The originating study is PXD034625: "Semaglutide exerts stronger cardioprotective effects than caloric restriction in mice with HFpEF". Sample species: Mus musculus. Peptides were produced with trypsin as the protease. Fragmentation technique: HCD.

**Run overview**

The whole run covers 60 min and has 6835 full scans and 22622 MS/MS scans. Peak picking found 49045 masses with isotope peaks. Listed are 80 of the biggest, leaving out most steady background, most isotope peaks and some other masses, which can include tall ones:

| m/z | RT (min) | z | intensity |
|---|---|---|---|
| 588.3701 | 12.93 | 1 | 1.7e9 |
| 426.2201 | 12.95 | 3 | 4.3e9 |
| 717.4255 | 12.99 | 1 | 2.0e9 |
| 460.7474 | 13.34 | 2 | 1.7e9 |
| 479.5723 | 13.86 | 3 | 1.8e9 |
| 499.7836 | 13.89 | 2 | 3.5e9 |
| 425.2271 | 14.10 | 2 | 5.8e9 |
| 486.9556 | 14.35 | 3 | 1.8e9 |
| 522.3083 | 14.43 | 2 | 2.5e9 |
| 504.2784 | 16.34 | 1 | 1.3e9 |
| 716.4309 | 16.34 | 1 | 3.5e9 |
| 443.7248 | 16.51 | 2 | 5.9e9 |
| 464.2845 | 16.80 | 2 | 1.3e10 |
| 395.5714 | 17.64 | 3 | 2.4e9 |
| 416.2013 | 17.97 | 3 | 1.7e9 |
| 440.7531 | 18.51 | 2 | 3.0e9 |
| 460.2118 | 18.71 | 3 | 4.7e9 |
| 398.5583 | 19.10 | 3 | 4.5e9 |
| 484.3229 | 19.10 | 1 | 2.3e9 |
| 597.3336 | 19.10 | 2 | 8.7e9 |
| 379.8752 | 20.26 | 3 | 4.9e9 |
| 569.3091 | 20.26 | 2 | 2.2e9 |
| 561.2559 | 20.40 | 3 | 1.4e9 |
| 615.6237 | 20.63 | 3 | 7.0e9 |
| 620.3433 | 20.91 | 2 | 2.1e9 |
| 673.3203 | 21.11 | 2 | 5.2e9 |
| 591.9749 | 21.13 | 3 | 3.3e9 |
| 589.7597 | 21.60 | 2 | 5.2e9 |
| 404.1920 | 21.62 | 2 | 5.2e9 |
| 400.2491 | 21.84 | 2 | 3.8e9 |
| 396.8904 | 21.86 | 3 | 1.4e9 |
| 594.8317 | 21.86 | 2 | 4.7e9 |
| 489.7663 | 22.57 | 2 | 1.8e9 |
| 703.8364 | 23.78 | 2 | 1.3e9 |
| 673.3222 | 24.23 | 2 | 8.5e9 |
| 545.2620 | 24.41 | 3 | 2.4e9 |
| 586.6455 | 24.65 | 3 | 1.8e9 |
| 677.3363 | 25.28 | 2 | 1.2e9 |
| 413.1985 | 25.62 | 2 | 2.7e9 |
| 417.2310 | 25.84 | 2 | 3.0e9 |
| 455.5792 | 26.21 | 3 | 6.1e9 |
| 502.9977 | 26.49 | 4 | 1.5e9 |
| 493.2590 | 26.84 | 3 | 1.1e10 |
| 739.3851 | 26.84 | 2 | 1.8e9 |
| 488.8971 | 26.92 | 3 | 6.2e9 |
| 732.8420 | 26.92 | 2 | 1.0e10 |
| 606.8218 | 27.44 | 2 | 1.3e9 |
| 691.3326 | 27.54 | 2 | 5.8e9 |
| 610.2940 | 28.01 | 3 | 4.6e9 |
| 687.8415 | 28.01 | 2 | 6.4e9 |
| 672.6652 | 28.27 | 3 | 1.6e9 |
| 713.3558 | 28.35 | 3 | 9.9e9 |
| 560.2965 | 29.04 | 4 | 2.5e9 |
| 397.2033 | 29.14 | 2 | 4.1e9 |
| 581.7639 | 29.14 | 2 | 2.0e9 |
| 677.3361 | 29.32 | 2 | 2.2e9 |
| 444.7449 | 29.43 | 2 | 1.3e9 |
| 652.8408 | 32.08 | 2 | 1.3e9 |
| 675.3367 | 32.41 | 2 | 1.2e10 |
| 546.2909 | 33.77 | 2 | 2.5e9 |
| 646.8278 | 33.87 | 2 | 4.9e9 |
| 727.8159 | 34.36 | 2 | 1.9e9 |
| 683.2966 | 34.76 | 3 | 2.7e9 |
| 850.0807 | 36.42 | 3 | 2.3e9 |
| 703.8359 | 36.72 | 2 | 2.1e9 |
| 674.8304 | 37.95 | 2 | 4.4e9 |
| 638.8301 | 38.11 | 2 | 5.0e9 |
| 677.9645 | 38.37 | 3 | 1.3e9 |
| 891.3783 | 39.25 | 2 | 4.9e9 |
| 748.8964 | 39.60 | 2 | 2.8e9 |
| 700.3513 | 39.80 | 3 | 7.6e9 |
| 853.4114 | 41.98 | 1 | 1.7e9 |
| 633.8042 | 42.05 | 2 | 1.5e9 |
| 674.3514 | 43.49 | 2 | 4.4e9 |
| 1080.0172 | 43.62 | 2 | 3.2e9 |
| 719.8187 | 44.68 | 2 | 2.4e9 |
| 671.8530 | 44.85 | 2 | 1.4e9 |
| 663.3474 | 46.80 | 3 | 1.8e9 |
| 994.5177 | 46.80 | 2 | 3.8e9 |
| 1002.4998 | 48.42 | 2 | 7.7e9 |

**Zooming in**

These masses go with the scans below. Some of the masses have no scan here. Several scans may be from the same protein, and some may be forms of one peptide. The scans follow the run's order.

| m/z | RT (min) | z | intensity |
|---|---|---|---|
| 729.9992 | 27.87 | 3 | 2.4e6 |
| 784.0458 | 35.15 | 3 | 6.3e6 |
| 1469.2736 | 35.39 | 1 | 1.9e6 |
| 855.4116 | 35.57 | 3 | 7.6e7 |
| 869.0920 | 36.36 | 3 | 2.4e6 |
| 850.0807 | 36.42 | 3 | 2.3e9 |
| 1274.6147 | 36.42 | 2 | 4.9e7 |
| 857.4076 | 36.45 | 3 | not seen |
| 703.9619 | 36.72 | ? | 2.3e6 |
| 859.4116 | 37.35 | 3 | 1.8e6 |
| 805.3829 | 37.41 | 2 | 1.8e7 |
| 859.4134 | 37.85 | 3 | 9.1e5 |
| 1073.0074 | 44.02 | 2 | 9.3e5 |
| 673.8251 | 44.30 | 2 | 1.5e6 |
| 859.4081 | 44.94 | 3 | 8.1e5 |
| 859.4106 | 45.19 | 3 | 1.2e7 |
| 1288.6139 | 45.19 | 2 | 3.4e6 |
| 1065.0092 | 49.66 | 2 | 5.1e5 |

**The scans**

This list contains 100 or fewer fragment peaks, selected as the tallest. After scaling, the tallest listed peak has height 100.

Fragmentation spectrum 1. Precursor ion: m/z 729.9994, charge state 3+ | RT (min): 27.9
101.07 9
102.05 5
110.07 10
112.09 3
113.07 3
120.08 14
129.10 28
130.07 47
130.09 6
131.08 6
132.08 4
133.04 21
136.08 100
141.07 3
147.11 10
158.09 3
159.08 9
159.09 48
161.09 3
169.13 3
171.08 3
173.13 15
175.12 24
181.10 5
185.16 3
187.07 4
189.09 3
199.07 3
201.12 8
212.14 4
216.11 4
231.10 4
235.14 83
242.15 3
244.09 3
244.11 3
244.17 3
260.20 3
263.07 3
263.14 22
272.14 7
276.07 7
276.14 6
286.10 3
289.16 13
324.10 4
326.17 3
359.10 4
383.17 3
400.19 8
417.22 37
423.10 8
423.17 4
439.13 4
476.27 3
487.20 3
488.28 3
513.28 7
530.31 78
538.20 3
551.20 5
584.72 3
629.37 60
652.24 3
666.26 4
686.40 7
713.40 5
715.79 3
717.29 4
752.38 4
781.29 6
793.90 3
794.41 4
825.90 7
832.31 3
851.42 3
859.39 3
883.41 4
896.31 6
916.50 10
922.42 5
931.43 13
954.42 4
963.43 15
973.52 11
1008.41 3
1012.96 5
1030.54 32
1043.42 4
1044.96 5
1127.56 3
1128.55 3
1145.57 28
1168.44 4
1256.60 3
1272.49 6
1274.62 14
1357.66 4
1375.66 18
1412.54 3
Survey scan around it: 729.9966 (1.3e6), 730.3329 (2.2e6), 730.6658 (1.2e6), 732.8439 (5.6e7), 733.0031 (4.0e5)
Ion assignments: Q immonium = 101.07 | E immonium = 102.05 | R-NH3 immonium = 112.09 | C(cam) immonium = 133.04 | Y immonium = 136.08 | y1-NH3 = 158.09 | W immonium = 159.09 | TV-CO internal = 173.13 | y1 = 175.12 | TV internal = 201.12 | GW-CO internal = 216.11 | TE internal = 231.10 | a2 = 235.14 | IQ internal = 242.15 | GW internal = 244.11 | DM[Oxidation] internal = 263.07 | b2 = 263.14 | y2-NH3 = 272.14 | C[Carbamidomethyl]D internal = 276.07 | M[Oxidation]K internal = 276.14 | y2 = 289.16 | YC[Carbamidomethyl] internal = 324.10 | y3-NH3 = 400.19 | y3 = 417.22 | C[Carbamidomethyl]DM[Oxidation] internal = 423.10 | b3 = 423.17 | YC[Carbamidomethyl]D internal = 439.13 | y4-NH3 = 513.28 | y4 = 530.31 | b4 = 538.20 | C[Carbamidomethyl]DM[Oxidation]K internal = 551.20 | y5 = 629.37 | y6-NH3 = 713.40 | y13 2+ = 752.38 | y14-CH4SO 2+ = 793.90 | y14-CH4SO 2+ isotope = 794.41 | y14 2+ = 825.90 | y15-CH4SO 2+ = 851.42 | y15 2+ = 883.41 | y7 = 916.50 | y16-CH4SO 2+ = 931.43 | y16-H2O 2+ = 954.42 | y16 2+ = 963.43 | y8 = 973.52 | y17-CH4SO 2+ = 1012.96 | y9 = 1030.54 | b8 = 1043.42 | y17 2+ = 1044.96 | y10-H2O = 1127.56 | y10-NH3 = 1128.55 | y10 = 1145.57 | y11-H2O = 1256.60 | b11 = 1272.49 | y11 = 1274.62 | y12-H2O = 1357.66 | y12 = 1375.66
Putative IDs:
#1 VYC[Carbamidomethyl]DM[Oxidation]KTEN[Deamidated]GGWTVIQNR 99%

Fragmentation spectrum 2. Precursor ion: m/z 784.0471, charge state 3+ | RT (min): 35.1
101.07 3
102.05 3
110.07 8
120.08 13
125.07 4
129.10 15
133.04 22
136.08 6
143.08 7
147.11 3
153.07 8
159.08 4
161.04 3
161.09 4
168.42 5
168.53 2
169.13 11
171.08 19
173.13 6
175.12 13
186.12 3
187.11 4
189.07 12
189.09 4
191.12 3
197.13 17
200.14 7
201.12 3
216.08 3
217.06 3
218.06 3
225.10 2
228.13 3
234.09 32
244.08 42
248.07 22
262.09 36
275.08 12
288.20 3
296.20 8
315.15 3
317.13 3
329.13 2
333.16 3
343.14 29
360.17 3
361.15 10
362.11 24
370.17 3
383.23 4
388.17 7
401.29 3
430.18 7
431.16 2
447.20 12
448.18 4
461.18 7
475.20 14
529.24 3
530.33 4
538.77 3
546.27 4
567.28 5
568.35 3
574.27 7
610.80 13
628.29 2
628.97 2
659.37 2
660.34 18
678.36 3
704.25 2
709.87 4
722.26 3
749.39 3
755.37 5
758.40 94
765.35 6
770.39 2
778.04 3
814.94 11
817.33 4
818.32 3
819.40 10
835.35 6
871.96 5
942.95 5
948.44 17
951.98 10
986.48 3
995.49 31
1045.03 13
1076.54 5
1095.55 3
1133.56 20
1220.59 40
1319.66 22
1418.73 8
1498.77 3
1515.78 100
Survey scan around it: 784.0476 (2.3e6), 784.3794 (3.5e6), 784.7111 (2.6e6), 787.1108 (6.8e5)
Ion assignments: E immonium = 102.05 | a1 = 133.04 | PV-CO internal = 169.13 | TV-CO internal = 173.13 | y1 = 175.12 | GK internal = 186.12 | VS internal = 187.11 | PV internal = 197.13 | NI-CO internal = 200.14 | TV internal = 201.12 | NI internal = 228.13 | a2 = 234.09 | b2-H2O = 244.08 | SC[Carbamidomethyl] internal = 248.07 | b2 = 262.09 | C[Carbamidomethyl]N internal = 275.08 | y2 = 288.20 | PVV internal = 296.20 | a3 = 333.16 | b3-H2O = 343.14 | b3 = 361.15 | SC[Carbamidomethyl]N internal = 362.11 | PVVS internal = 383.23 | C[Carbamidomethyl]NI internal = 388.17 | y3 = 401.29 | b4-H2O = 430.18 | b4 = 448.18 | VSC[Carbamidomethyl]N internal = 461.18 | SC[Carbamidomethyl]NI internal = 475.20 | y4 = 530.33 | y8 2+ = 538.77 | y9 2+ = 567.28 | PVVSGK internal = 568.35 | y10 2+ = 610.80 | y5 = 659.37 | y11 2+ = 660.34 | b6-H2O = 704.25 | y12 2+ = 709.87 | b6 = 722.26 | y13-H2O 2+ = 749.39 | y13 2+ = 758.40 | precursor-H2O 3+ = 778.04 | y14 2+ = 814.94 | b7-H2O = 817.33 | b7-NH3 = 818.32 | y6 = 819.40 | b7 = 835.35 | y15 2+ = 871.96 | y7 = 948.44 | y16 2+ = 951.98 | y17-H2O 2+ = 986.48 | y17 2+ = 995.49 | y18 2+ = 1045.03 | y8 = 1076.54 | y19 2+ = 1095.55 | y9 = 1133.56 | y10 = 1220.59 | y11 = 1319.66 | y12 = 1418.73 | y13-NH3 = 1498.77 | y13 = 1515.78
Putative IDs:
#1 C[Carbamidomethyl]TVSC[Carbamidomethyl]NIPVVSGKEC[Carbamidomethyl]EEIIR 99%

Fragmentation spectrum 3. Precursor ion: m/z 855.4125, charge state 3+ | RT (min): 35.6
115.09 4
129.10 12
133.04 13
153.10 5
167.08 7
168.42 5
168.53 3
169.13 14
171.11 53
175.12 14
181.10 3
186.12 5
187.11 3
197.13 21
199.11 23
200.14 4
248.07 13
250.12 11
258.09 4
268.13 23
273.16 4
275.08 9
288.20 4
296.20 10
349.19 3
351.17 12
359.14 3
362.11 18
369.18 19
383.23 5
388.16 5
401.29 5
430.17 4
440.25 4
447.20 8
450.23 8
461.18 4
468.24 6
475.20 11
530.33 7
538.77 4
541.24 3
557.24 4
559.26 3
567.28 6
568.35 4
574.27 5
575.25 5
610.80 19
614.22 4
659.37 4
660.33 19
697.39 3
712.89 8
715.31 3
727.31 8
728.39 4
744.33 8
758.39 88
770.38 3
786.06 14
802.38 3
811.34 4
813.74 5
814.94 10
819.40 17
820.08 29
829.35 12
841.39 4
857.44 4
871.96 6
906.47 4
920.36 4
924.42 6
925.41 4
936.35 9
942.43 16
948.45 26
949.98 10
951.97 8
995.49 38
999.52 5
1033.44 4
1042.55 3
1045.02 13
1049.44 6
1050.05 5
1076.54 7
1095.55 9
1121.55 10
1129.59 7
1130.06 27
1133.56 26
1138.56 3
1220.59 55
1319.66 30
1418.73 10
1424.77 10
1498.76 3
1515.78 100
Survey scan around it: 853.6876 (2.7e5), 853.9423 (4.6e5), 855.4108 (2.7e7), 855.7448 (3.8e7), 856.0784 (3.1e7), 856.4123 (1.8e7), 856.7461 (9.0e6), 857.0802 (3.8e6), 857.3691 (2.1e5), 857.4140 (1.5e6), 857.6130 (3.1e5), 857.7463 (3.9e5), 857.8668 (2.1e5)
Ion assignments: C(cam) immonium = 133.04 | PV-CO internal = 169.13 | y1 = 175.12 | GK internal = 186.12 | a2 = 187.11 | PV internal = 197.13 | SC[Carbamidomethyl] internal = 248.07 | SGK internal = 273.16 | C[Carbamidomethyl]N internal = 275.08 | y2 = 288.20 | PVV internal = 296.20 | SC[Carbamidomethyl]N internal = 362.11 | PVVS internal = 383.23 | C[Carbamidomethyl]NI internal = 388.16 | y3 = 401.29 | PVVSG internal = 440.25 | VSC[Carbamidomethyl]N internal = 461.18 | SC[Carbamidomethyl]NI internal = 475.20 | y4 = 530.33 | y8 2+ = 538.77 | b5-H2O = 557.24 | y9 2+ = 567.28 | PVVSGK internal = 568.35 | b5 = 575.25 | y10 2+ = 610.80 | y5 = 659.37 | y11 2+ = 660.33 | y13 2+ = 758.39 | y6-NH3 = 802.38 | y14 2+ = 814.94 | y6 = 819.40 | y15 2+ = 871.96 | b8 = 936.35 | y7 = 948.45 | y16 2+ = 951.97 | y17 2+ = 995.49 | y18 2+ = 1045.02 | b9 = 1049.44 | y8 = 1076.54 | y19 2+ = 1095.55 | y9 = 1133.56 | y10 = 1220.59 | y11 = 1319.66 | y12 = 1418.73 | y13-NH3 = 1498.76 | y13 = 1515.78
Putative IDs:
#1 TP[Oxidation]C[Carbamidomethyl]TVSC[Carbamidomethyl]NIPVVSGKEC[Carbamidomethyl]EEIIR 25%

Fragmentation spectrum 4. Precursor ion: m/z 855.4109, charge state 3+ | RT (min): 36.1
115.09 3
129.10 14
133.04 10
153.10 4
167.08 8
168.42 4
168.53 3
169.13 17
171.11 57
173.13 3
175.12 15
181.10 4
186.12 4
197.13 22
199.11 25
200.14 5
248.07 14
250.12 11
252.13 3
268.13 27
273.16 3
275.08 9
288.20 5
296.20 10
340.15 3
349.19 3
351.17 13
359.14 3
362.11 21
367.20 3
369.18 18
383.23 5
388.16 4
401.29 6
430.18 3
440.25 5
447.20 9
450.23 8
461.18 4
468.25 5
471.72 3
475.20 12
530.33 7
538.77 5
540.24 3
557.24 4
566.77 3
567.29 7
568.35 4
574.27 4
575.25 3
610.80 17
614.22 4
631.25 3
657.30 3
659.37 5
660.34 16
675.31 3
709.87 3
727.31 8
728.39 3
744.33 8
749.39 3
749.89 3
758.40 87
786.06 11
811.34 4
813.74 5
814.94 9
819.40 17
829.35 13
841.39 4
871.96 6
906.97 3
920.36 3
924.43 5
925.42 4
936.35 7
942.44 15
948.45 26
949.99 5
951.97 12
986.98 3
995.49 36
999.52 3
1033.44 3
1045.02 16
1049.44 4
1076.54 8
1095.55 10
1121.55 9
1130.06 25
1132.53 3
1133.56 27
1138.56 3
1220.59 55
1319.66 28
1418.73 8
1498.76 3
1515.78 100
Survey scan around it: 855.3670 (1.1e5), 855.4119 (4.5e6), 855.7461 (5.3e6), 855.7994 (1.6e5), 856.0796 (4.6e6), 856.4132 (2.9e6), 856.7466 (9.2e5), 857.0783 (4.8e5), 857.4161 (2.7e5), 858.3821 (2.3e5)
Ion assignments: C(cam) immonium = 133.04 | PV-CO internal = 169.13 | y1 = 175.12 | GK internal = 186.12 | PV internal = 197.13 | SC[Carbamidomethyl] internal = 248.07 | SGK internal = 273.16 | C[Carbamidomethyl]N internal = 275.08 | y2 = 288.20 | PVV internal = 296.20 | SC[Carbamidomethyl]N internal = 362.11 | PVVS internal = 383.23 | C[Carbamidomethyl]NI internal = 388.16 | y3 = 401.29 | PVVSG internal = 440.25 | VSC[Carbamidomethyl]N internal = 461.18 | SC[Carbamidomethyl]NI internal = 475.20 | y4 = 530.33 | y8 2+ = 538.77 | b5-H2O = 557.24 | y9 2+ = 567.29 | PVVSGK internal = 568.35 | b5 = 575.25 | y10 2+ = 610.80 | y5 = 659.37 | y11 2+ = 660.34 | y12 2+ = 709.87 | y13-H2O 2+ = 749.39 | y13-H2O 2+ isotope = 749.89 | y13 2+ = 758.40 | y14 2+ = 814.94 | y6 = 819.40 | y15 2+ = 871.96 | b8 = 936.35 | y7 = 948.45 | y16 2+ = 951.97 | y17-NH3 2+ = 986.98 | y17 2+ = 995.49 | y18 2+ = 1045.02 | b9 = 1049.44 | y8 = 1076.54 | y19 2+ = 1095.55 | y9 = 1133.56 | y10 = 1220.59 | y11 = 1319.66 | y12 = 1418.73 | y13-NH3 = 1498.76 | y13 = 1515.78
Putative IDs:
#1 TP[Oxidation]C[Carbamidomethyl]TVSC[Carbamidomethyl]NIPVVSGKEC[Carbamidomethyl]EEIIR 25%

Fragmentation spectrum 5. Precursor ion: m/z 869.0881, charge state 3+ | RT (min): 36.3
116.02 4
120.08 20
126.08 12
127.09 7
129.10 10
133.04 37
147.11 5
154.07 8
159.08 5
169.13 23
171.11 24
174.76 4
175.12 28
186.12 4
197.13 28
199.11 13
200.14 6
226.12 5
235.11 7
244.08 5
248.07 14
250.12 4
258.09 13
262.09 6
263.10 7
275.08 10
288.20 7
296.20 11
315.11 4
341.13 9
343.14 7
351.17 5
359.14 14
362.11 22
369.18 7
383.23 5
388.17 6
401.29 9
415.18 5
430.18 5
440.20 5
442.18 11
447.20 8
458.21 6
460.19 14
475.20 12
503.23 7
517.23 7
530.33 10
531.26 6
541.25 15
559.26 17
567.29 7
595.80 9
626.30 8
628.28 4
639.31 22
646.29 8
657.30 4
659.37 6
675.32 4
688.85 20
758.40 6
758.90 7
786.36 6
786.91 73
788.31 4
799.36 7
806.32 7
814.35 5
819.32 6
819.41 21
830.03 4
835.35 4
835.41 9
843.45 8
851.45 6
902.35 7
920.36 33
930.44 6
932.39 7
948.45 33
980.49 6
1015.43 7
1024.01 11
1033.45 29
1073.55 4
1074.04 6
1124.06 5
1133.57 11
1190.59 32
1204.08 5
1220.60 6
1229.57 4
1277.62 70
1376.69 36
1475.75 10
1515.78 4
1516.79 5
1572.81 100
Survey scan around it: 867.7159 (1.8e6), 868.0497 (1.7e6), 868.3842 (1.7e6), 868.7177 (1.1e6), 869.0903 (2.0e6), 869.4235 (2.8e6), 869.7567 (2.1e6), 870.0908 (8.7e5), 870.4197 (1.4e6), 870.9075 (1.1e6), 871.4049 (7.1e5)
Compared with scan 2, this peptide measures about 255.12 Da heavier. Recurring here: scan 2's y1, y2, y3, y4, y5, y6 and y7.
Ion assignments: C(cam) immonium = 133.04 | PV-CO internal = 169.13 | a2 = 171.11 | y1 = 175.12 | PV internal = 197.13 | b2 = 199.11 | C[Carbamidomethyl]T-H2O internal = 244.08 | SC[Carbamidomethyl] internal = 248.07 | PC[Carbamidomethyl] internal = 258.09 | C[Carbamidomethyl]T internal = 262.09 | C[Carbamidomethyl]N internal = 275.08 | y2 = 288.20 | PVV internal = 296.20 | b3-H2O = 341.13 | b3 = 359.14 | SC[Carbamidomethyl]N internal = 362.11 | PVVS internal = 383.23 | C[Carbamidomethyl]NI internal = 388.17 | y3 = 401.29 | b4-H2O = 442.18 | PC[Carbamidomethyl]TV internal = 458.21 | b4 = 460.19 | K[Carbamidomethyl]EC[Carbamidomethyl] internal = 475.20 | y4 = 530.33 | a5 = 531.26 | b5-H2O = 541.25 | b5 = 559.26 | y8 2+ = 567.29 | y9 2+ = 595.80 | b6-H2O = 628.28 | y10 2+ = 639.31 | b6 = 646.29 | y5 = 659.37 | y11 2+ = 688.85 | y13 2+ = 786.91 | b7-H2O = 788.31 | b7 = 806.32 | y6 = 819.41 | y21 3+ = 835.41 | y14 2+ = 843.45 | b8-H2O = 902.35 | b8 = 920.36 | y7-H2O = 930.44 | y7 = 948.45 | y16 2+ = 980.49 | b9-H2O = 1015.43 | y17 2+ = 1024.01 | b9 = 1033.45 | y19 2+ = 1124.06 | y8 = 1133.57 | y9 = 1190.59 | y20 2+ = 1204.08 | b11 = 1229.57 | y10 = 1277.62 | y11 = 1376.69 | y12 = 1475.75 | y13 = 1572.81
Putative IDs:
#1 TPC[Carbamidomethyl]TVSC[Carbamidomethyl]NIPVVSGK[Carbamidomethyl]EC[Carbamidomethyl]EEIIR 75%

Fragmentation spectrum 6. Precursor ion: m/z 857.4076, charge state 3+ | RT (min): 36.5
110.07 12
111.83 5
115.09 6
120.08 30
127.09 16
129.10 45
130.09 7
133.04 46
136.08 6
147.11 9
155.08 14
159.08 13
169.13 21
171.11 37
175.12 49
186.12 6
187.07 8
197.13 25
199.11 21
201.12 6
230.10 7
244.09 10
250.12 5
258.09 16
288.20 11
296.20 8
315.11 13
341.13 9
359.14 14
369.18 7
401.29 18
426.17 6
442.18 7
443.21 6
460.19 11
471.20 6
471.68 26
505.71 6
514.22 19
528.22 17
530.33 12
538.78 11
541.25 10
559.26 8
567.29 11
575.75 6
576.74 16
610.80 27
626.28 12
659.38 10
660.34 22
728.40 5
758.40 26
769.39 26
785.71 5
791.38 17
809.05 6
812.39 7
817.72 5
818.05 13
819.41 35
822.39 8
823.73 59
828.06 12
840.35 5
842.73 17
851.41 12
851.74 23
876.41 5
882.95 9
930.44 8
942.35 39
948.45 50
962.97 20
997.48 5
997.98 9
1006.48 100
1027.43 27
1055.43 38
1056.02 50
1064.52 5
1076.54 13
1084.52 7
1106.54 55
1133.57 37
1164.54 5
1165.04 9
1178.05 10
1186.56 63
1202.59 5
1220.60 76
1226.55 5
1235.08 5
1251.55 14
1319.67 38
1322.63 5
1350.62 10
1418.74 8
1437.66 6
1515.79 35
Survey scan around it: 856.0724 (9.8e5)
Ion assignments: none made
Putative IDs: no peptide assigned

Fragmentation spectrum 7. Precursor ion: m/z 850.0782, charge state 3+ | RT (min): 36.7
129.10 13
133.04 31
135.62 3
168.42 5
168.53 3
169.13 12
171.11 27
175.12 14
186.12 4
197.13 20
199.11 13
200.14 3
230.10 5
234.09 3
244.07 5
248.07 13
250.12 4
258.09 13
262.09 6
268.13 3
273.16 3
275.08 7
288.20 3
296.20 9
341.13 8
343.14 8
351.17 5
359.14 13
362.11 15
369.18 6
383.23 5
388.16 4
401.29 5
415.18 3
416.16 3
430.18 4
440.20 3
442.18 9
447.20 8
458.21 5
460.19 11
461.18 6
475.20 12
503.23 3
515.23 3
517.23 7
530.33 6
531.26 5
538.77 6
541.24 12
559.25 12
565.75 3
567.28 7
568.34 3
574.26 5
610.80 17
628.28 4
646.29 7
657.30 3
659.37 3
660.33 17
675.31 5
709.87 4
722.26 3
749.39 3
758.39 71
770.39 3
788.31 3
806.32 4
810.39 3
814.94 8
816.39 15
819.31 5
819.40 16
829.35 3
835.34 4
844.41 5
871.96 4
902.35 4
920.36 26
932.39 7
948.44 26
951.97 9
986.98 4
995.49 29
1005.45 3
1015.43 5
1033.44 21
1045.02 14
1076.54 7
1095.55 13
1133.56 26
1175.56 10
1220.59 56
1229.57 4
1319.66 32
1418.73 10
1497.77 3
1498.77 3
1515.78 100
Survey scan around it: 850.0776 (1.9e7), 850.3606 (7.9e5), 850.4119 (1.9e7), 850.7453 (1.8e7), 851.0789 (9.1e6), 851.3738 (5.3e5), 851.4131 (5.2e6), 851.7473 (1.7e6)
Against scan 2, this peptide measures about 198.09 Da heavier. Recurring here: that scan's y13, y13 2+, y14 2+, y15 2+, y16 2+, y17 2+, y18 2+ and y19 2+. Moved by the same mass: that scan's b2 to 460.19 (b4 here), b3 to 559.25 (b5 here), b4 to 646.29 (b6 here), b6 to 920.36 (b8 here), b7 to 1033.44 (b9 here).
Ion assignments: C(cam) immonium = 133.04 | PV-CO internal = 169.13 | a2 = 171.11 | y1 = 175.12 | GK internal = 186.12 | PV internal = 197.13 | b2 = 199.11 | PC[Carbamidomethyl]-CO internal = 230.10 | C[Carbamidomethyl]T-CO internal = 234.09 | C[Carbamidomethyl]T-H2O internal = 244.07 | SC[Carbamidomethyl] internal = 248.07 | PC[Carbamidomethyl] internal = 258.09 | C[Carbamidomethyl]T internal = 262.09 | SGK internal = 273.16 | C[Carbamidomethyl]N internal = 275.08 | y2 = 288.20 | PVV internal = 296.20 | b3-H2O = 341.13 | b3 = 359.14 | SC[Carbamidomethyl]N internal = 362.11 | PVVS internal = 383.23 | C[Carbamidomethyl]NI internal = 388.16 | y3 = 401.29 | b4-H2O = 442.18 | PC[Carbamidomethyl]TV internal = 458.21 | b4 = 460.19 | VSC[Carbamidomethyl]N internal = 461.18 | SC[Carbamidomethyl]NI internal = 475.20 | y4 = 530.33 | a5 = 531.26 | y8 2+ = 538.77 | b5-H2O = 541.24 | b5 = 559.25 | y9 2+ = 567.28 | PVVSGK internal = 568.34 | y10 2+ = 610.80 | b6-H2O = 628.28 | b6 = 646.29 | y5 = 659.37 | y11 2+ = 660.33 | y12 2+ = 709.87 | y13-H2O 2+ = 749.39 | y13 2+ = 758.39 | b7-H2O = 788.31 | b7 = 806.32 | y14 2+ = 814.94 | y21 3+ = 816.39 | y6 = 819.40 | precursor-NH3 3+ = 844.41 | y15 2+ = 871.96 | b8-H2O = 902.35 | b8 = 920.36 | y7 = 948.44 | y16 2+ = 951.97 | y17-NH3 2+ = 986.98 | y17 2+ = 995.49 | a9 = 1005.45 | b9-H2O = 1015.43 | b9 = 1033.44 | y18 2+ = 1045.02 | y8 = 1076.54 | y19 2+ = 1095.55 | y9 = 1133.56 | y20 2+ = 1175.56 | y10 = 1220.59 | b11 = 1229.57 | y11 = 1319.66 | y12 = 1418.73 | y13-H2O = 1497.77 | y13-NH3 = 1498.77 | y13 = 1515.78
Putative IDs:
#1 TPC[Carbamidomethyl]TVSC[Carbamidomethyl]NIPVVSGKEC[Carbamidomethyl]EEIIR 95%

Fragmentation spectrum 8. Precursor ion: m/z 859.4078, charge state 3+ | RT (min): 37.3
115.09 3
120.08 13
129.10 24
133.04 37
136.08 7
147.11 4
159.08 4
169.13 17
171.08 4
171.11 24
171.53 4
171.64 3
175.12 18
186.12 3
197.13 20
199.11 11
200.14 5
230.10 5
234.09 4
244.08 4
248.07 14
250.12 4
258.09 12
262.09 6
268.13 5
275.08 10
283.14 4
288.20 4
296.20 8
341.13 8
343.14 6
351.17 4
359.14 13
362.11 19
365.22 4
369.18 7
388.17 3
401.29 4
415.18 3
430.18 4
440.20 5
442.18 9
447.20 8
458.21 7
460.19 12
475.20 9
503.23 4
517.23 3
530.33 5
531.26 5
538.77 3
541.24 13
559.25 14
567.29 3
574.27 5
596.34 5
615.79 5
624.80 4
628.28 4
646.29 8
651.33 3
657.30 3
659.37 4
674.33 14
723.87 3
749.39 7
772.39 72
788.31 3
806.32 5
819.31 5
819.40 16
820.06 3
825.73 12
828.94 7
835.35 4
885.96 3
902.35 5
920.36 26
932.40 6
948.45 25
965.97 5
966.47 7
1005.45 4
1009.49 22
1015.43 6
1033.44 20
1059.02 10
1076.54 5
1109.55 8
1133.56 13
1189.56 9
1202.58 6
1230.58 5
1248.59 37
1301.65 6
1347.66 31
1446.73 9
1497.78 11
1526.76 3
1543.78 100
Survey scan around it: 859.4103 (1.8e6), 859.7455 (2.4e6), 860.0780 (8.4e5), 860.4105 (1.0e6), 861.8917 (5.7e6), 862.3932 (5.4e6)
Relative to scan 7, the neutral mass is about 27.99 Da heavier. The peaks in common include scan 7's y4, y5, y6, y7, y8, y8 2+, y9 and y9 2+. Shifted by that mass, divided by the ion's charge: scan 7's y10 to 1248.59, y10 2+ to 624.80, y11 to 1347.66, y11 2+ to 674.33, y12 to 1446.73.
Ion assignments: C(cam) immonium = 133.04 | PV-CO internal = 169.13 | a2 = 171.11 | y1 = 175.12 | GK internal = 186.12 | PV internal = 197.13 | b2 = 199.11 | PC[Carbamidomethyl]-CO internal = 230.10 | C[Carbamidomethyl]T-CO internal = 234.09 | C[Carbamidomethyl]T-H2O internal = 244.08 | SC[Carbamidomethyl] internal = 248.07 | PC[Carbamidomethyl] internal = 258.09 | C[Carbamidomethyl]T internal = 262.09 | C[Carbamidomethyl]N internal = 275.08 | y2 = 288.20 | PVV internal = 296.20 | b3-H2O = 341.13 | b3 = 359.14 | SC[Carbamidomethyl]N internal = 362.11 | C[Carbamidomethyl]NI internal = 388.17 | y3 = 401.29 | b4-H2O = 442.18 | PC[Carbamidomethyl]TV internal = 458.21 | b4 = 460.19 | SC[Carbamidomethyl]NI internal = 475.20 | y4 = 530.33 | a5 = 531.26 | y8 2+ = 538.77 | b5-H2O = 541.24 | b5 = 559.25 | y9 2+ = 567.29 | PVVS[Formyl]GK internal = 596.34 | y10-H2O 2+ = 615.79 | y10 2+ = 624.80 | b6-H2O = 628.28 | b6 = 646.29 | y5 = 659.37 | y11 2+ = 674.33 | y12 2+ = 723.87 | y13 2+ = 772.39 | b7-H2O = 788.31 | b7 = 806.32 | y6 = 819.40 | y21 3+ = 825.73 | y14 2+ = 828.94 | y15 2+ = 885.96 | b8-H2O = 902.35 | b8 = 920.36 | y7 = 948.45 | y16 2+ = 965.97 | y16 2+ isotope = 966.47 | a9 = 1005.45 | y17 2+ = 1009.49 | b9-H2O = 1015.43 | b9 = 1033.44 | y18 2+ = 1059.02 | y8 = 1076.54 | y19 2+ = 1109.55 | y9 = 1133.56 | y20 2+ = 1189.56 | y10-H2O = 1230.58 | y10 = 1248.59 | y11 = 1347.66 | y12 = 1446.73 | y13-NH3 = 1526.76 | y13 = 1543.78
Putative IDs:
#1 TPC[Carbamidomethyl]TVSC[Carbamidomethyl]NIPVVS[Formyl]GKEC[Carbamidomethyl]EEIIR 90%

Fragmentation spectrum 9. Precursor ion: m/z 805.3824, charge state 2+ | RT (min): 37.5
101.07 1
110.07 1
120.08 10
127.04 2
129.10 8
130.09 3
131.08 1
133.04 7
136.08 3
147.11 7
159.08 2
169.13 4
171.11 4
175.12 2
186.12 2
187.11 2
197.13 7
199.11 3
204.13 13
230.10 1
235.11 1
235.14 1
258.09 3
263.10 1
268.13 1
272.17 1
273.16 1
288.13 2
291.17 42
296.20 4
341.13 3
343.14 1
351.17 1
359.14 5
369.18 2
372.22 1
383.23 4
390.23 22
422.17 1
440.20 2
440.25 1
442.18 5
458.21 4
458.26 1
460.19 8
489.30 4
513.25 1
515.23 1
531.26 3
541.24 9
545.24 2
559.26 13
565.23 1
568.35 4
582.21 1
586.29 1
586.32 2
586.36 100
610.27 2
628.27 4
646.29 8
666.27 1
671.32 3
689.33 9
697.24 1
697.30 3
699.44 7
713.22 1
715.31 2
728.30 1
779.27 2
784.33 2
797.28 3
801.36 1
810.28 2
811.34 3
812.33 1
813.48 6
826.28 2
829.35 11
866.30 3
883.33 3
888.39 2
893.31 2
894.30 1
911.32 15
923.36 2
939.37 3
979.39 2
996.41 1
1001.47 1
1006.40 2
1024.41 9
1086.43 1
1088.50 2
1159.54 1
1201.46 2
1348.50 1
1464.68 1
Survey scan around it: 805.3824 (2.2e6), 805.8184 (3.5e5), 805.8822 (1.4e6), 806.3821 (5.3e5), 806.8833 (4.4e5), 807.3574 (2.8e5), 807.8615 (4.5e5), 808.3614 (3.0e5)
Compared with scan 7, this peptide measures about 938.46 Da lighter. Shared peaks include that scan's b2, b3, b4, b5 and b6.
Ion assignments: y1-H2O = 129.10 | y1-NH3 = 130.09 | C(cam) immonium = 133.04 | y1 = 147.11 | PV-CO internal = 169.13 | a2 = 171.11 | y2-H2O = 186.12 | y2-NH3 = 187.11 | PV internal = 197.13 | b2 = 199.11 | y2 = 204.13 | PC[Carbamidomethyl]-CO internal = 230.10 | PC[Carbamidomethyl] internal = 258.09 | y3-H2O = 273.16 | y3 = 291.17 | PVV internal = 296.20 | b3-H2O = 341.13 | b3 = 359.14 | y4-H2O = 372.22 | PVVS internal = 383.23 | y4 = 390.23 | PVVSG internal = 440.25 | b4-H2O = 442.18 | PC[Carbamidomethyl]TV internal = 458.21 | b4 = 460.19 | y5 = 489.30 | a5 = 531.26 | b5-H2O = 541.24 | PC[Carbamidomethyl]TVS internal = 545.24 | b5 = 559.26 | y6-H2O = 568.35 | y6 = 586.36 | b6-H2O = 628.27 | b6 = 646.29 | y7 = 699.44 | b7-H2O = 779.27 | b7 = 797.28 | y8 = 813.48 | a8 = 883.33 | b8-H2O = 893.31 | b8-NH3 = 894.30 | b8 = 911.32 | a9 = 996.41 | b9-H2O = 1006.40 | b9 = 1024.41
Putative IDs:
#1 TPC[Carbamidomethyl]TVSC[Trioxidation]NIPVVSGK 90%

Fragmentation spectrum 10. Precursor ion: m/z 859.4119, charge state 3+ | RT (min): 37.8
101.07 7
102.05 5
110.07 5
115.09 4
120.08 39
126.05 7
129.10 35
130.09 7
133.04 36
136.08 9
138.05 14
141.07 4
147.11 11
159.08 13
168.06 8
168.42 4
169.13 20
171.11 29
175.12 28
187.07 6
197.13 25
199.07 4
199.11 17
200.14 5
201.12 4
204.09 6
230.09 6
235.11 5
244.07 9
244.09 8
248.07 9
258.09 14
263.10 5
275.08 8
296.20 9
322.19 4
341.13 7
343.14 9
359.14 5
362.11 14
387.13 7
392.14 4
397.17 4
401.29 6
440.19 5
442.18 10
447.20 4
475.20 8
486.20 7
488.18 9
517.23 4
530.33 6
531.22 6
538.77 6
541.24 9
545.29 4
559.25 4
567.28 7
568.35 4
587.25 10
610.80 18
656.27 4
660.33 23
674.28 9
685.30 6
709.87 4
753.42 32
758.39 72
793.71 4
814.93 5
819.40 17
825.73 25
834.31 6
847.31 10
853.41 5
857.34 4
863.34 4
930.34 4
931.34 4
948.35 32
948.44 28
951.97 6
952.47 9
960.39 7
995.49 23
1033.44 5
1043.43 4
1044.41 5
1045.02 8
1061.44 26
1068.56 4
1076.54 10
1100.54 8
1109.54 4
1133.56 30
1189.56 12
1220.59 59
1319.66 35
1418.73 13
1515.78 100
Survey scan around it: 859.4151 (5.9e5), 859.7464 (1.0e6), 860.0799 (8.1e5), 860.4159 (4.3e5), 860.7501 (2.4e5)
The same precursor as scan 8 and at about the same time. A modification may sit on another residue here, which would move the fragments between the two sites. The peaks in common include that scan's y7, y8, y8 2+, y9, y9 2+, y19 2+, y20 2+ and y21 3+.
Ion assignments: E immonium = 102.05 | C(cam) immonium = 133.04 | PV-CO internal = 169.13 | a2 = 171.11 | y1 = 175.12 | PV internal = 197.13 | b2 = 199.11 | PC[Carbamidomethyl]-CO internal = 230.09 | SC[Carbamidomethyl] internal = 248.07 | PC[Carbamidomethyl] internal = 258.09 | C[Carbamidomethyl]N internal = 275.08 | PVV internal = 296.20 | b3-H2O = 341.13 | b3 = 359.14 | SC[Carbamidomethyl]N internal = 362.11 | PC[Carbamidomethyl]T[Formyl] internal = 387.13 | y3 = 401.29 | SC[Carbamidomethyl]NI internal = 475.20 | PC[Carbamidomethyl]T[Formyl]V internal = 486.20 | b4 = 488.18 | y4 = 530.33 | y8 2+ = 538.77 | a5 = 559.25 | y9 2+ = 567.28 | PVVSGK internal = 568.35 | b5 = 587.25 | y10 2+ = 610.80 | b6-H2O = 656.27 | y11 2+ = 660.33 | b6 = 674.28 | y12 2+ = 709.87 | y13 2+ = 758.39 | y14 2+ = 814.93 | y6 = 819.40 | y21 3+ = 825.73 | b7 = 834.31 | precursor-H2O 3+ = 853.41 | b8-H2O = 930.34 | b8 = 948.35 | y7 = 948.44 | y16 2+ = 951.97 | y16 2+ isotope = 952.47 | y17 2+ = 995.49 | a9 = 1033.44 | b9-H2O = 1043.43 | b9-NH3 = 1044.41 | y18 2+ = 1045.02 | b9 = 1061.44 | y8 = 1076.54 | y19-H2O 2+ = 1100.54 | y19 2+ = 1109.54 | y9 = 1133.56 | y20 2+ = 1189.56 | y10 = 1220.59 | y11 = 1319.66 | y12 = 1418.73 | y13 = 1515.78
Putative IDs:
#1 TPC[Carbamidomethyl]T[Formyl]VSC[Carbamidomethyl]NIPVVSGKEC[Carbamidomethyl]EEIIR 85%
#2 TPC[Carbamidomethyl]TVS[Formyl]C[Carbamidomethyl]NIPVVSGKEC[Carbamidomethyl]EEIIR 5%
These differ only in where the modification sits.

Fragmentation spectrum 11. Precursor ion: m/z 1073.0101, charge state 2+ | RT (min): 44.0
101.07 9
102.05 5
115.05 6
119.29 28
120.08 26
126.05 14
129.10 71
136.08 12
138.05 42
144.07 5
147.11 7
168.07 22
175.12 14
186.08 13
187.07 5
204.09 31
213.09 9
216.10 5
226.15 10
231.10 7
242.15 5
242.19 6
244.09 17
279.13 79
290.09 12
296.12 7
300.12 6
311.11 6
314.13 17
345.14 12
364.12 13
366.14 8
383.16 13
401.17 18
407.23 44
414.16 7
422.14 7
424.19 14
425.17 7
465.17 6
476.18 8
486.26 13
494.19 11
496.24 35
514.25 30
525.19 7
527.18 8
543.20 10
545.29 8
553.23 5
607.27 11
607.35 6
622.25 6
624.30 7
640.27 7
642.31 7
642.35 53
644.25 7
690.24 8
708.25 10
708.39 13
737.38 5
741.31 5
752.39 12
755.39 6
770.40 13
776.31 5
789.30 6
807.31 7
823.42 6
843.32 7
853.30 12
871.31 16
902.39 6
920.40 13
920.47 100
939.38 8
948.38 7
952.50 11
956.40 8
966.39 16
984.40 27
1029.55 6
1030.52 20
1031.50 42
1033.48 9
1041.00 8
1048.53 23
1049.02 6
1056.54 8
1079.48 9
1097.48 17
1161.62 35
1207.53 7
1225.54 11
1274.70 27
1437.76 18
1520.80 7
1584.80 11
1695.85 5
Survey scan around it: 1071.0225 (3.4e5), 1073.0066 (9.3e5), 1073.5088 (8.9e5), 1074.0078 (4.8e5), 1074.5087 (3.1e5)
Ion assignments: Q immonium = 101.07 | E immonium = 102.05 | b2 = 115.05 | Y immonium = 136.08 | GE internal = 187.07 | PD internal = 213.09 | a3 = 216.10 | KP internal = 226.15 | ET internal = 231.10 | IQ internal = 242.15 | IK internal = 242.19 | b3 = 244.09 | y2 = 279.13 | PDT-H2O internal = 296.12 | M[Oxidation]Y internal = 311.11 | PDT internal = 314.13 | b4 = 345.14 | SEM[Oxidation] internal = 364.12 | PDTS internal = 401.17 | y3 = 407.23 | b5-H2O = 414.16 | M[Oxidation]YL internal = 424.19 | TSEM[Oxidation] internal = 465.17 | PDTSI internal = 514.25 | SEM[Oxidation]Y internal = 527.18 | b6-H2O = 543.20 | EM[Oxidation]YL internal = 553.23 | y5 = 607.35 | PDTSIK internal = 642.35 | b7-CH4SO = 644.25 | b7-H2O = 690.24 | b7 = 708.25 | y6 = 708.39 | b8-CH4SO = 807.31 | y7 = 823.42 | a8 = 843.32 | b8-H2O = 853.30 | b8 = 871.31 | b9-CH4SO = 920.40 | y8 = 920.47 | a9 = 956.40 | b9-H2O = 966.39 | b9 = 984.40 | y9-H2O = 1030.52 | y9-NH3 = 1031.50 | b10-CH4SO = 1033.48 | precursor-CH4SO 2+ = 1041.00 | y9 = 1048.53 | b10-H2O = 1079.48 | b10 = 1097.48 | y10 = 1161.62 | b11-H2O = 1207.53 | b11 = 1225.54 | y11 = 1274.70 | y12 = 1437.76 | y13-CH4SO = 1520.80 | y13 = 1584.80
Putative IDs:
#1 GGETSEM[Oxidation]YLIQPDTSIKPY 99%

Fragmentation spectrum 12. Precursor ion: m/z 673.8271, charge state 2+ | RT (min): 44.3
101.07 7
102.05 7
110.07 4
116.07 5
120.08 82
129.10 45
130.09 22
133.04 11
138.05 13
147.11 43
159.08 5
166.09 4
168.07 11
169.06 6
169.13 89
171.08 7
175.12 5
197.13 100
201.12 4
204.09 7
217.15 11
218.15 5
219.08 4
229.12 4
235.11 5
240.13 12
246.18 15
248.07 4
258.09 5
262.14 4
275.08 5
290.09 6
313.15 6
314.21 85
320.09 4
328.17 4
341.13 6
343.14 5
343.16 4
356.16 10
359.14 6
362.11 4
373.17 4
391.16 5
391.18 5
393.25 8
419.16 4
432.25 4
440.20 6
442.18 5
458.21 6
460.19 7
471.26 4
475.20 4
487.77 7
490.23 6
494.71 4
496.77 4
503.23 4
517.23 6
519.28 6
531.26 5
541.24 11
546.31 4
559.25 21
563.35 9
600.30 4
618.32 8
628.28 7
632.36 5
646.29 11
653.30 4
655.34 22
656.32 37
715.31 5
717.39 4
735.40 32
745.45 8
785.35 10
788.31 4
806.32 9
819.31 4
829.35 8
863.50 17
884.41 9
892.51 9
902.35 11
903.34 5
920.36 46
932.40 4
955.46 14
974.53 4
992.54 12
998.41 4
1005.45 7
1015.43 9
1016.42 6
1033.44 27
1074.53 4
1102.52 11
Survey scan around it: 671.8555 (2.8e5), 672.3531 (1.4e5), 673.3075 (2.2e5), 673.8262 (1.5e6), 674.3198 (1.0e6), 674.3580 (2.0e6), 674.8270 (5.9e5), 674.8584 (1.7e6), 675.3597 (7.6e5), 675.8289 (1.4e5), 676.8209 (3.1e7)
Against scan 7, this peptide measures about 1201.57 Da lighter. The peaks in common include that scan's b3, b4, b5, b6, b7, b8 and b9. Shifted by that mass: scan 7's y12 to 217.15 (y2 here), y13 to 314.21 (y3 here).
Ion assignments: C(cam) immonium = 133.04 | y2 = 217.15 | y3 = 314.21 | b3-H2O = 341.13 | b3 = 359.14 | SC[Carbamidomethyl]N internal = 362.11 | b4-H2O = 442.18 | PC[Carbamidomethyl]TV internal = 458.21 | b4 = 460.19 | SC[Carbamidomethyl]NI internal = 475.20 | a5 = 531.26 | b5-H2O = 541.24 | b5 = 559.25 | b6-H2O = 628.28 | b6 = 646.29 | b7-H2O = 788.31 | b7 = 806.32 | b8-H2O = 902.35 | b8-NH3 = 903.34 | b8 = 920.36 | a9 = 1005.45 | b9-H2O = 1015.43 | b9-NH3 = 1016.42 | b9 = 1033.44
Putative IDs:
#1 TPC[Carbamidomethyl]TVSC[Carbamidomethyl]NIPVV 99%

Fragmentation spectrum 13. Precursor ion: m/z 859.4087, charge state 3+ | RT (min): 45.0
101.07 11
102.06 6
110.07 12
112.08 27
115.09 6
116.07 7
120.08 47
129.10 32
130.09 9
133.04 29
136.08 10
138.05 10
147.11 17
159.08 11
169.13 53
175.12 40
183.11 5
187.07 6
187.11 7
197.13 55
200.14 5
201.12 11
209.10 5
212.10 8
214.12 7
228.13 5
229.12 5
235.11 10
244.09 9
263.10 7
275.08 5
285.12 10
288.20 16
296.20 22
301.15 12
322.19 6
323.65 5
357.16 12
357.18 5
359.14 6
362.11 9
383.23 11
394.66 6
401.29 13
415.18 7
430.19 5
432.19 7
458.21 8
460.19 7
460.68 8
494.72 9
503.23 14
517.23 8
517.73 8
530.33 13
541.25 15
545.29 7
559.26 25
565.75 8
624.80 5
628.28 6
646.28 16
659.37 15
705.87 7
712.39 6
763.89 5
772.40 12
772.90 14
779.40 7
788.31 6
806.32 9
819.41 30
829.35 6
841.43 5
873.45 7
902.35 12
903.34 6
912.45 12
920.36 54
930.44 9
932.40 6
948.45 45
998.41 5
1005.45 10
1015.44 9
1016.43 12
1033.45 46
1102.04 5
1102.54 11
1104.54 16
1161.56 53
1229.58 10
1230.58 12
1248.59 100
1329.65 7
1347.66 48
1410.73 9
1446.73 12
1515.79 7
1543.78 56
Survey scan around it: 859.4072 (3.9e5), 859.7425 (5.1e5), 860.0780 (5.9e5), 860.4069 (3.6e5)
The same precursor as scan 8, but 8 min later. A modification may sit on another residue here, which would move the fragments between the two sites. Recurring here: scan 8's y6, y7, y10, y10 2+, y11, y12, y13 and y13 2+.
Ion assignments: E immonium = 102.06 | C(cam) immonium = 133.04 | PV-CO internal = 169.13 | y1 = 175.12 | TV-H2O internal = 183.11 | VS internal = 187.11 | PV internal = 197.13 | NI-CO internal = 200.14 | TV internal = 201.12 | GK[Formyl] internal = 214.12 | NI internal = 228.13 | C[Carbamidomethyl]N internal = 275.08 | y2 = 288.20 | PVV internal = 296.20 | SGK[Formyl] internal = 301.15 | b3 = 359.14 | SC[Carbamidomethyl]N internal = 362.11 | PVVS internal = 383.23 | y3 = 401.29 | SGK[Formyl]E internal = 430.19 | a4 = 432.19 | PC[Carbamidomethyl]TV internal = 458.21 | b4 = 460.19 | y4 = 530.33 | b5-H2O = 541.25 | b5 = 559.26 | y10 2+ = 624.80 | b6-H2O = 628.28 | b6 = 646.28 | y5 = 659.37 | y13-NH3 2+ = 763.89 | y13 2+ = 772.40 | y13 2+ isotope = 772.90 | b7-H2O = 788.31 | b7 = 806.32 | y6 = 819.41 | b8-H2O = 902.35 | b8-NH3 = 903.34 | b8 = 920.36 | y7-H2O = 930.44 | y7 = 948.45 | a9 = 1005.45 | b9-H2O = 1015.44 | b9-NH3 = 1016.43 | b9 = 1033.45 | y8 = 1104.54 | y9 = 1161.56 | b11 = 1229.58 | y10-H2O = 1230.58 | y10 = 1248.59 | y11-H2O = 1329.65 | y11 = 1347.66 | y12 = 1446.73 | y13 = 1543.78
Putative IDs:
#1 TPC[Carbamidomethyl]TVSC[Carbamidomethyl]NIPVVSGK[Formyl]EC[Carbamidomethyl]EEIIR 90%

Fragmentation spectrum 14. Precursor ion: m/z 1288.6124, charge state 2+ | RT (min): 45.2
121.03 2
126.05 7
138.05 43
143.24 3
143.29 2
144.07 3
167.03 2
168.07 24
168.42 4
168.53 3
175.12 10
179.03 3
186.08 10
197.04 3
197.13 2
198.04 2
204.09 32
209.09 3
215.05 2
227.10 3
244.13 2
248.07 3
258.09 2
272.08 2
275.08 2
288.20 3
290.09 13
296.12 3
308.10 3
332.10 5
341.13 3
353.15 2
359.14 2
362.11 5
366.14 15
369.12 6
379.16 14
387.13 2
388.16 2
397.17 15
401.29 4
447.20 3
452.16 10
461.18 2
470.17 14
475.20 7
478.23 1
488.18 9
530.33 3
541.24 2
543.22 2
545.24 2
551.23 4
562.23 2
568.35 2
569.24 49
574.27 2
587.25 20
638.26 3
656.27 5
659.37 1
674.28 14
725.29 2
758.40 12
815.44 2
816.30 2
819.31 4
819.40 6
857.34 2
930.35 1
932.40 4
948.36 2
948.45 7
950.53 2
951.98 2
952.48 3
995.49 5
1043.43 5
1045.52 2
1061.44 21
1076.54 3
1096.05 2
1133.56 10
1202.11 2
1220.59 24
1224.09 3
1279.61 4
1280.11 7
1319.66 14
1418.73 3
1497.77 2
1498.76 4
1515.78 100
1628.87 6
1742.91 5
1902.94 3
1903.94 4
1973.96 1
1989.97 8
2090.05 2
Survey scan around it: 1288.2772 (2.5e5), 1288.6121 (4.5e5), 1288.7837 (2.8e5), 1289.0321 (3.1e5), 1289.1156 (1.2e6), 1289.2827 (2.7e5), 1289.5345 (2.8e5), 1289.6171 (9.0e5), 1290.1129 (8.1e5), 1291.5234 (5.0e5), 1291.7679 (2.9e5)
The same neutral mass as scan 10, in a different charge state, but 7 min later. A modification may sit on another residue here, which would move the fragments between the two sites. Recurring here: that scan's y9, y10, y11, y12, y13, y13 2+, y16 2+ and y17 2+.
Ion assignments: y1 = 175.12 | PV internal = 197.13 | b2-H2O = 209.09 | b2 = 227.10 | VSG internal = 244.13 | SC[Carbamidomethyl] internal = 248.07 | PC[Carbamidomethyl] internal = 258.09 | C[Carbamidomethyl]N internal = 275.08 | y2 = 288.20 | a3 = 359.14 | SC[Carbamidomethyl]N internal = 362.11 | b3-H2O = 369.12 | b3 = 387.13 | C[Carbamidomethyl]NI internal = 388.16 | y3 = 401.29 | VSC[Carbamidomethyl]N internal = 461.18 | b4-H2O = 470.17 | SC[Carbamidomethyl]NI internal = 475.20 | b4 = 488.18 | y4 = 530.33 | PC[Carbamidomethyl]TVS internal = 545.24 | PVVSGK internal = 568.35 | b5-H2O = 569.24 | b5 = 587.25 | b6-H2O = 656.27 | y5 = 659.37 | b6 = 674.28 | y13 2+ = 758.40 | b7-H2O = 816.30 | y6 = 819.40 | b8-H2O = 930.35 | b8 = 948.36 | y7 = 948.45 | y16 2+ = 951.98 | y16 2+ isotope = 952.48 | y17 2+ = 995.49 | b9-H2O = 1043.43 | b9 = 1061.44 | y8 = 1076.54 | y9 = 1133.56 | y10 = 1220.59 | y21 2+ = 1224.09 | precursor-H2O 2+ = 1279.61 | precursor-NH3 2+ = 1280.11 | y11 = 1319.66 | y12 = 1418.73 | y13-H2O = 1497.77 | y13-NH3 = 1498.76 | y13 = 1515.78 | y14 = 1628.87 | y15 = 1742.91 | y16 = 1902.94 | y16 isotope = 1903.94 | y17 = 1989.97
Putative IDs:
#1 [Formyl]-TPC[Carbamidomethyl]TVSC[Carbamidomethyl]NIPVVSGKEC[Carbamidomethyl]EEIIR 90%

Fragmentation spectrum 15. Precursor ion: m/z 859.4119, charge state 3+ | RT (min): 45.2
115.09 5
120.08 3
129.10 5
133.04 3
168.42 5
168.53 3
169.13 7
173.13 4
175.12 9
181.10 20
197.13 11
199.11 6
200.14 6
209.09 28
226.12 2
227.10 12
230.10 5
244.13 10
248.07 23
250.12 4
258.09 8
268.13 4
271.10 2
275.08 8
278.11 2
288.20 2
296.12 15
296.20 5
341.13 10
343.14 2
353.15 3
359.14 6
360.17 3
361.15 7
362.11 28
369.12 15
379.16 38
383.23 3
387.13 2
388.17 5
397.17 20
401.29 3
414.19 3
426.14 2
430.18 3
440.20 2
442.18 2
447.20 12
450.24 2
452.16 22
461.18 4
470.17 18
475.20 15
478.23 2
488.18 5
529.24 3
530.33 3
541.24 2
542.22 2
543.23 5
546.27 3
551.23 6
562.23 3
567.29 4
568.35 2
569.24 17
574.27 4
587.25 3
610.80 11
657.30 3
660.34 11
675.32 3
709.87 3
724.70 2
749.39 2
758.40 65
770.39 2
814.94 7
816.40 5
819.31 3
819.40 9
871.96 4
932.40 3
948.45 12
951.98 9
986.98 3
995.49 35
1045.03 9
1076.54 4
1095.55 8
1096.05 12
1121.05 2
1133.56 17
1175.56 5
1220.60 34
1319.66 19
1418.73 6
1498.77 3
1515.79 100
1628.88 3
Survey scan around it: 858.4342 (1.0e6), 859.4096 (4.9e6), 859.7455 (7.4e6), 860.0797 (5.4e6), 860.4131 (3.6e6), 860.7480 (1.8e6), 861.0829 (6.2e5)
The same precursor as scan 10, but 7 min later. A modification may sit on another residue here, which would move the fragments between the two sites. Recurring here: that scan's y12, y12 2+, y13, y13 2+, y14 2+, y16 2+, y17 2+ and y18 2+.
Ion assignments: C(cam) immonium = 133.04 | PV-CO internal = 169.13 | y1 = 175.12 | PV internal = 197.13 | a2 = 199.11 | b2-H2O = 209.09 | VSG-H2O internal = 226.12 | b2 = 227.10 | PC[Carbamidomethyl]-CO internal = 230.10 | VSG internal = 244.13 | SC[Carbamidomethyl] internal = 248.07 | PC[Carbamidomethyl] internal = 258.09 | C[Carbamidomethyl]N internal = 275.08 | y2 = 288.20 | PVV internal = 296.20 | a3 = 359.14 | SC[Carbamidomethyl]N internal = 362.11 | b3-H2O = 369.12 | PVVS internal = 383.23 | b3 = 387.13 | C[Carbamidomethyl]NI internal = 388.17 | y3 = 401.29 | VSC[Carbamidomethyl]N internal = 461.18 | b4-H2O = 470.17 | SC[Carbamidomethyl]NI internal = 475.20 | b4 = 488.18 | y4 = 530.33 | y9 2+ = 567.29 | PVVSGK internal = 568.35 | b5-H2O = 569.24 | b5 = 587.25 | y10 2+ = 610.80 | y11 2+ = 660.34 | y12 2+ = 709.87 | y13-H2O 2+ = 749.39 | y13 2+ = 758.40 | y14 2+ = 814.94 | y21 3+ = 816.40 | y6 = 819.40 | y15 2+ = 871.96 | y7 = 948.45 | y16 2+ = 951.98 | y17-NH3 2+ = 986.98 | y17 2+ = 995.49 | y18 2+ = 1045.03 | y8 = 1076.54 | y19 2+ = 1095.55 | y19 2+ isotope = 1096.05 | y9 = 1133.56 | y20 2+ = 1175.56 | y10 = 1220.60 | y11 = 1319.66 | y12 = 1418.73 | y13-NH3 = 1498.77 | y13 = 1515.79 | y14 = 1628.88
Putative IDs:
#1 [Formyl]-TPC[Carbamidomethyl]TVSC[Carbamidomethyl]NIPVVSGKEC[Carbamidomethyl]EEIIR 80%
#2 T[Formyl]PC[Carbamidomethyl]TVSC[Carbamidomethyl]NIPVVSGKEC[Carbamidomethyl]EEIIR 10%
These differ only in where the modification sits.

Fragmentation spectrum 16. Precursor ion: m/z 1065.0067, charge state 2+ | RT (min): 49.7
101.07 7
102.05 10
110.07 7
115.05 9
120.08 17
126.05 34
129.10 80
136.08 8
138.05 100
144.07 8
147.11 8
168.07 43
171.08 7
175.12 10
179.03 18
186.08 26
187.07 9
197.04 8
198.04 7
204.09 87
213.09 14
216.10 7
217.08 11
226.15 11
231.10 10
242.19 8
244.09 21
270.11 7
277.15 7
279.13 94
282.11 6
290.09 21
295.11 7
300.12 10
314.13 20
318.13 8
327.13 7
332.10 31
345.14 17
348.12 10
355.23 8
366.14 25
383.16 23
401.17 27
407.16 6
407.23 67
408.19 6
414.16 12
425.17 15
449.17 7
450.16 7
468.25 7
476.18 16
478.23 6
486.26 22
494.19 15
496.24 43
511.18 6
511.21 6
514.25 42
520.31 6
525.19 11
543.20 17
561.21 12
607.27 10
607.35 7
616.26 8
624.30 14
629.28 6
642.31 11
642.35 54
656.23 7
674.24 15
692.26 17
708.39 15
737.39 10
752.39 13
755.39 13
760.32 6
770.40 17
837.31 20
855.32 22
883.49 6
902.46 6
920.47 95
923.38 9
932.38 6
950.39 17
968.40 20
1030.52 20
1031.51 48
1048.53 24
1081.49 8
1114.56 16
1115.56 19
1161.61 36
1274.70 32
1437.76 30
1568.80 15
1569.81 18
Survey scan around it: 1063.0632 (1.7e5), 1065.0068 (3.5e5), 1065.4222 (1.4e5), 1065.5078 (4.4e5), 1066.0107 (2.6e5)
Relative to scan 11, the neutral mass is about 16.01 Da lighter. Recurring here: that scan's y3, y5, y6, y8, y9, y10, y11 and y12. Moved by the same mass: scan 11's b7 to 692.26, b8 to 855.32, b9 to 968.40, b10 to 1081.49, y13 to 1568.80.
Ion assignments: Q immonium = 101.07 | E immonium = 102.05 | b2 = 115.05 | Y immonium = 136.08 | a3 = 216.10 | b3 = 244.09 | y2 = 279.13 | ETS-H2O internal = 300.12 | PDT internal = 314.13 | ETS internal = 318.13 | b4-H2O = 327.13 | b4 = 345.14 | SEM internal = 348.12 | LIQ internal = 355.23 | PDTS internal = 401.17 | y3 = 407.23 | MYL internal = 408.19 | b5-H2O = 414.16 | TSEM internal = 449.17 | SEMY internal = 511.18 | PDTSI internal = 514.25 | y4 = 520.31 | b6-H2O = 543.20 | b6 = 561.21 | y5 = 607.35 | PDTSIK internal = 642.35 | b7-H2O = 674.24 | b7 = 692.26 | y6 = 708.39 | b8-H2O = 837.31 | b8 = 855.32 | y8-H2O = 902.46 | y8 = 920.47 | b9-H2O = 950.39 | b9 = 968.40 | y9-H2O = 1030.52 | y9-NH3 = 1031.51 | y9 = 1048.53 | b10 = 1081.49 | y10 = 1161.61 | y11 = 1274.70 | y12 = 1437.76 | y13 = 1568.80 | y13 isotope = 1569.81
Putative IDs:
#1 GGETSEMYLIQPDTSIKPY 99%

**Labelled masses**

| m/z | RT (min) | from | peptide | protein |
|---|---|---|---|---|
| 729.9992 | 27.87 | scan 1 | VYC[Carbamidomethyl]DM[Oxidation]KTEN[Deamidated]GGWTVIQNR | Fgb |
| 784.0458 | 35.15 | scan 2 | C[Carbamidomethyl]TVSC[Carbamidomethyl]NIPVVSGKEC[Carbamidomethyl]EEIIR | Fgb |
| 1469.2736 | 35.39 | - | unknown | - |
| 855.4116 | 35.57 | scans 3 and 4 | TP[Oxidation]C[Carbamidomethyl]TVSC[Carbamidomethyl]NIPVVSGKEC[Carbamidomethyl]EEIIR (only a guess) | Fgb, if the peptide is right |
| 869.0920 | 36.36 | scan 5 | TPC[Carbamidomethyl]TVSC[Carbamidomethyl]NIPVVSGK[Carbamidomethyl]EC[Carbamidomethyl]EEIIR (uncertain) | Fgb, if the peptide is right |
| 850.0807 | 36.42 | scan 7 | TPC[Carbamidomethyl]TVSC[Carbamidomethyl]NIPVVSGKEC[Carbamidomethyl]EEIIR | Fgb |
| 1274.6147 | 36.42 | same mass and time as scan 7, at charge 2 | TPC[Carbamidomethyl]TVSC[Carbamidomethyl]NIPVVSGKEC[Carbamidomethyl]EEIIR | Fgb |
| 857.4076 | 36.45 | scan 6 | unknown | - |
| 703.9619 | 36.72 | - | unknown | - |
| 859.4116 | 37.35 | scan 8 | TPC[Carbamidomethyl]TVSC[Carbamidomethyl]NIPVVS[Formyl]GKEC[Carbamidomethyl]EEIIR | Fgb |
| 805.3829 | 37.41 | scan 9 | TPC[Carbamidomethyl]TVSC[Trioxidation]NIPVVSGK | Fgb |
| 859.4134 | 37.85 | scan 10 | TPC[Carbamidomethyl]T[Formyl]VSC[Carbamidomethyl]NIPVVSGKEC[Carbamidomethyl]EEIIR (site uncertain) | Fgb |
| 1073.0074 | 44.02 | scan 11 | GGETSEM[Oxidation]YLIQPDTSIKPY | Fgb |
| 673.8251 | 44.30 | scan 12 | TPC[Carbamidomethyl]TVSC[Carbamidomethyl]NIPVV | Fgb |
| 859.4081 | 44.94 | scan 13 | TPC[Carbamidomethyl]TVSC[Carbamidomethyl]NIPVVSGK[Formyl]EC[Carbamidomethyl]EEIIR | Fgb |
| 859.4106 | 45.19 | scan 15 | [Formyl]-TPC[Carbamidomethyl]TVSC[Carbamidomethyl]NIPVVSGKEC[Carbamidomethyl]EEIIR (site uncertain) | Fgb |
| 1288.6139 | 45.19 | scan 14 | [Formyl]-TPC[Carbamidomethyl]TVSC[Carbamidomethyl]NIPVVSGKEC[Carbamidomethyl]EEIIR | Fgb |
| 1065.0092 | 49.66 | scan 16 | GGETSEMYLIQPDTSIKPY | Fgb |

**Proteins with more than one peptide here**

- Scans 1, 2, 7, 8, 9, 10, 11, 12, 13, 14, 15 and 16: 6 peptides of Fibrinogen beta chain (Fgb, Q8K0E8). These scans cover residues 215-236, 238-256 and 258-275 of its 481 residues. Scans 3, 4 and 5 may belong here too.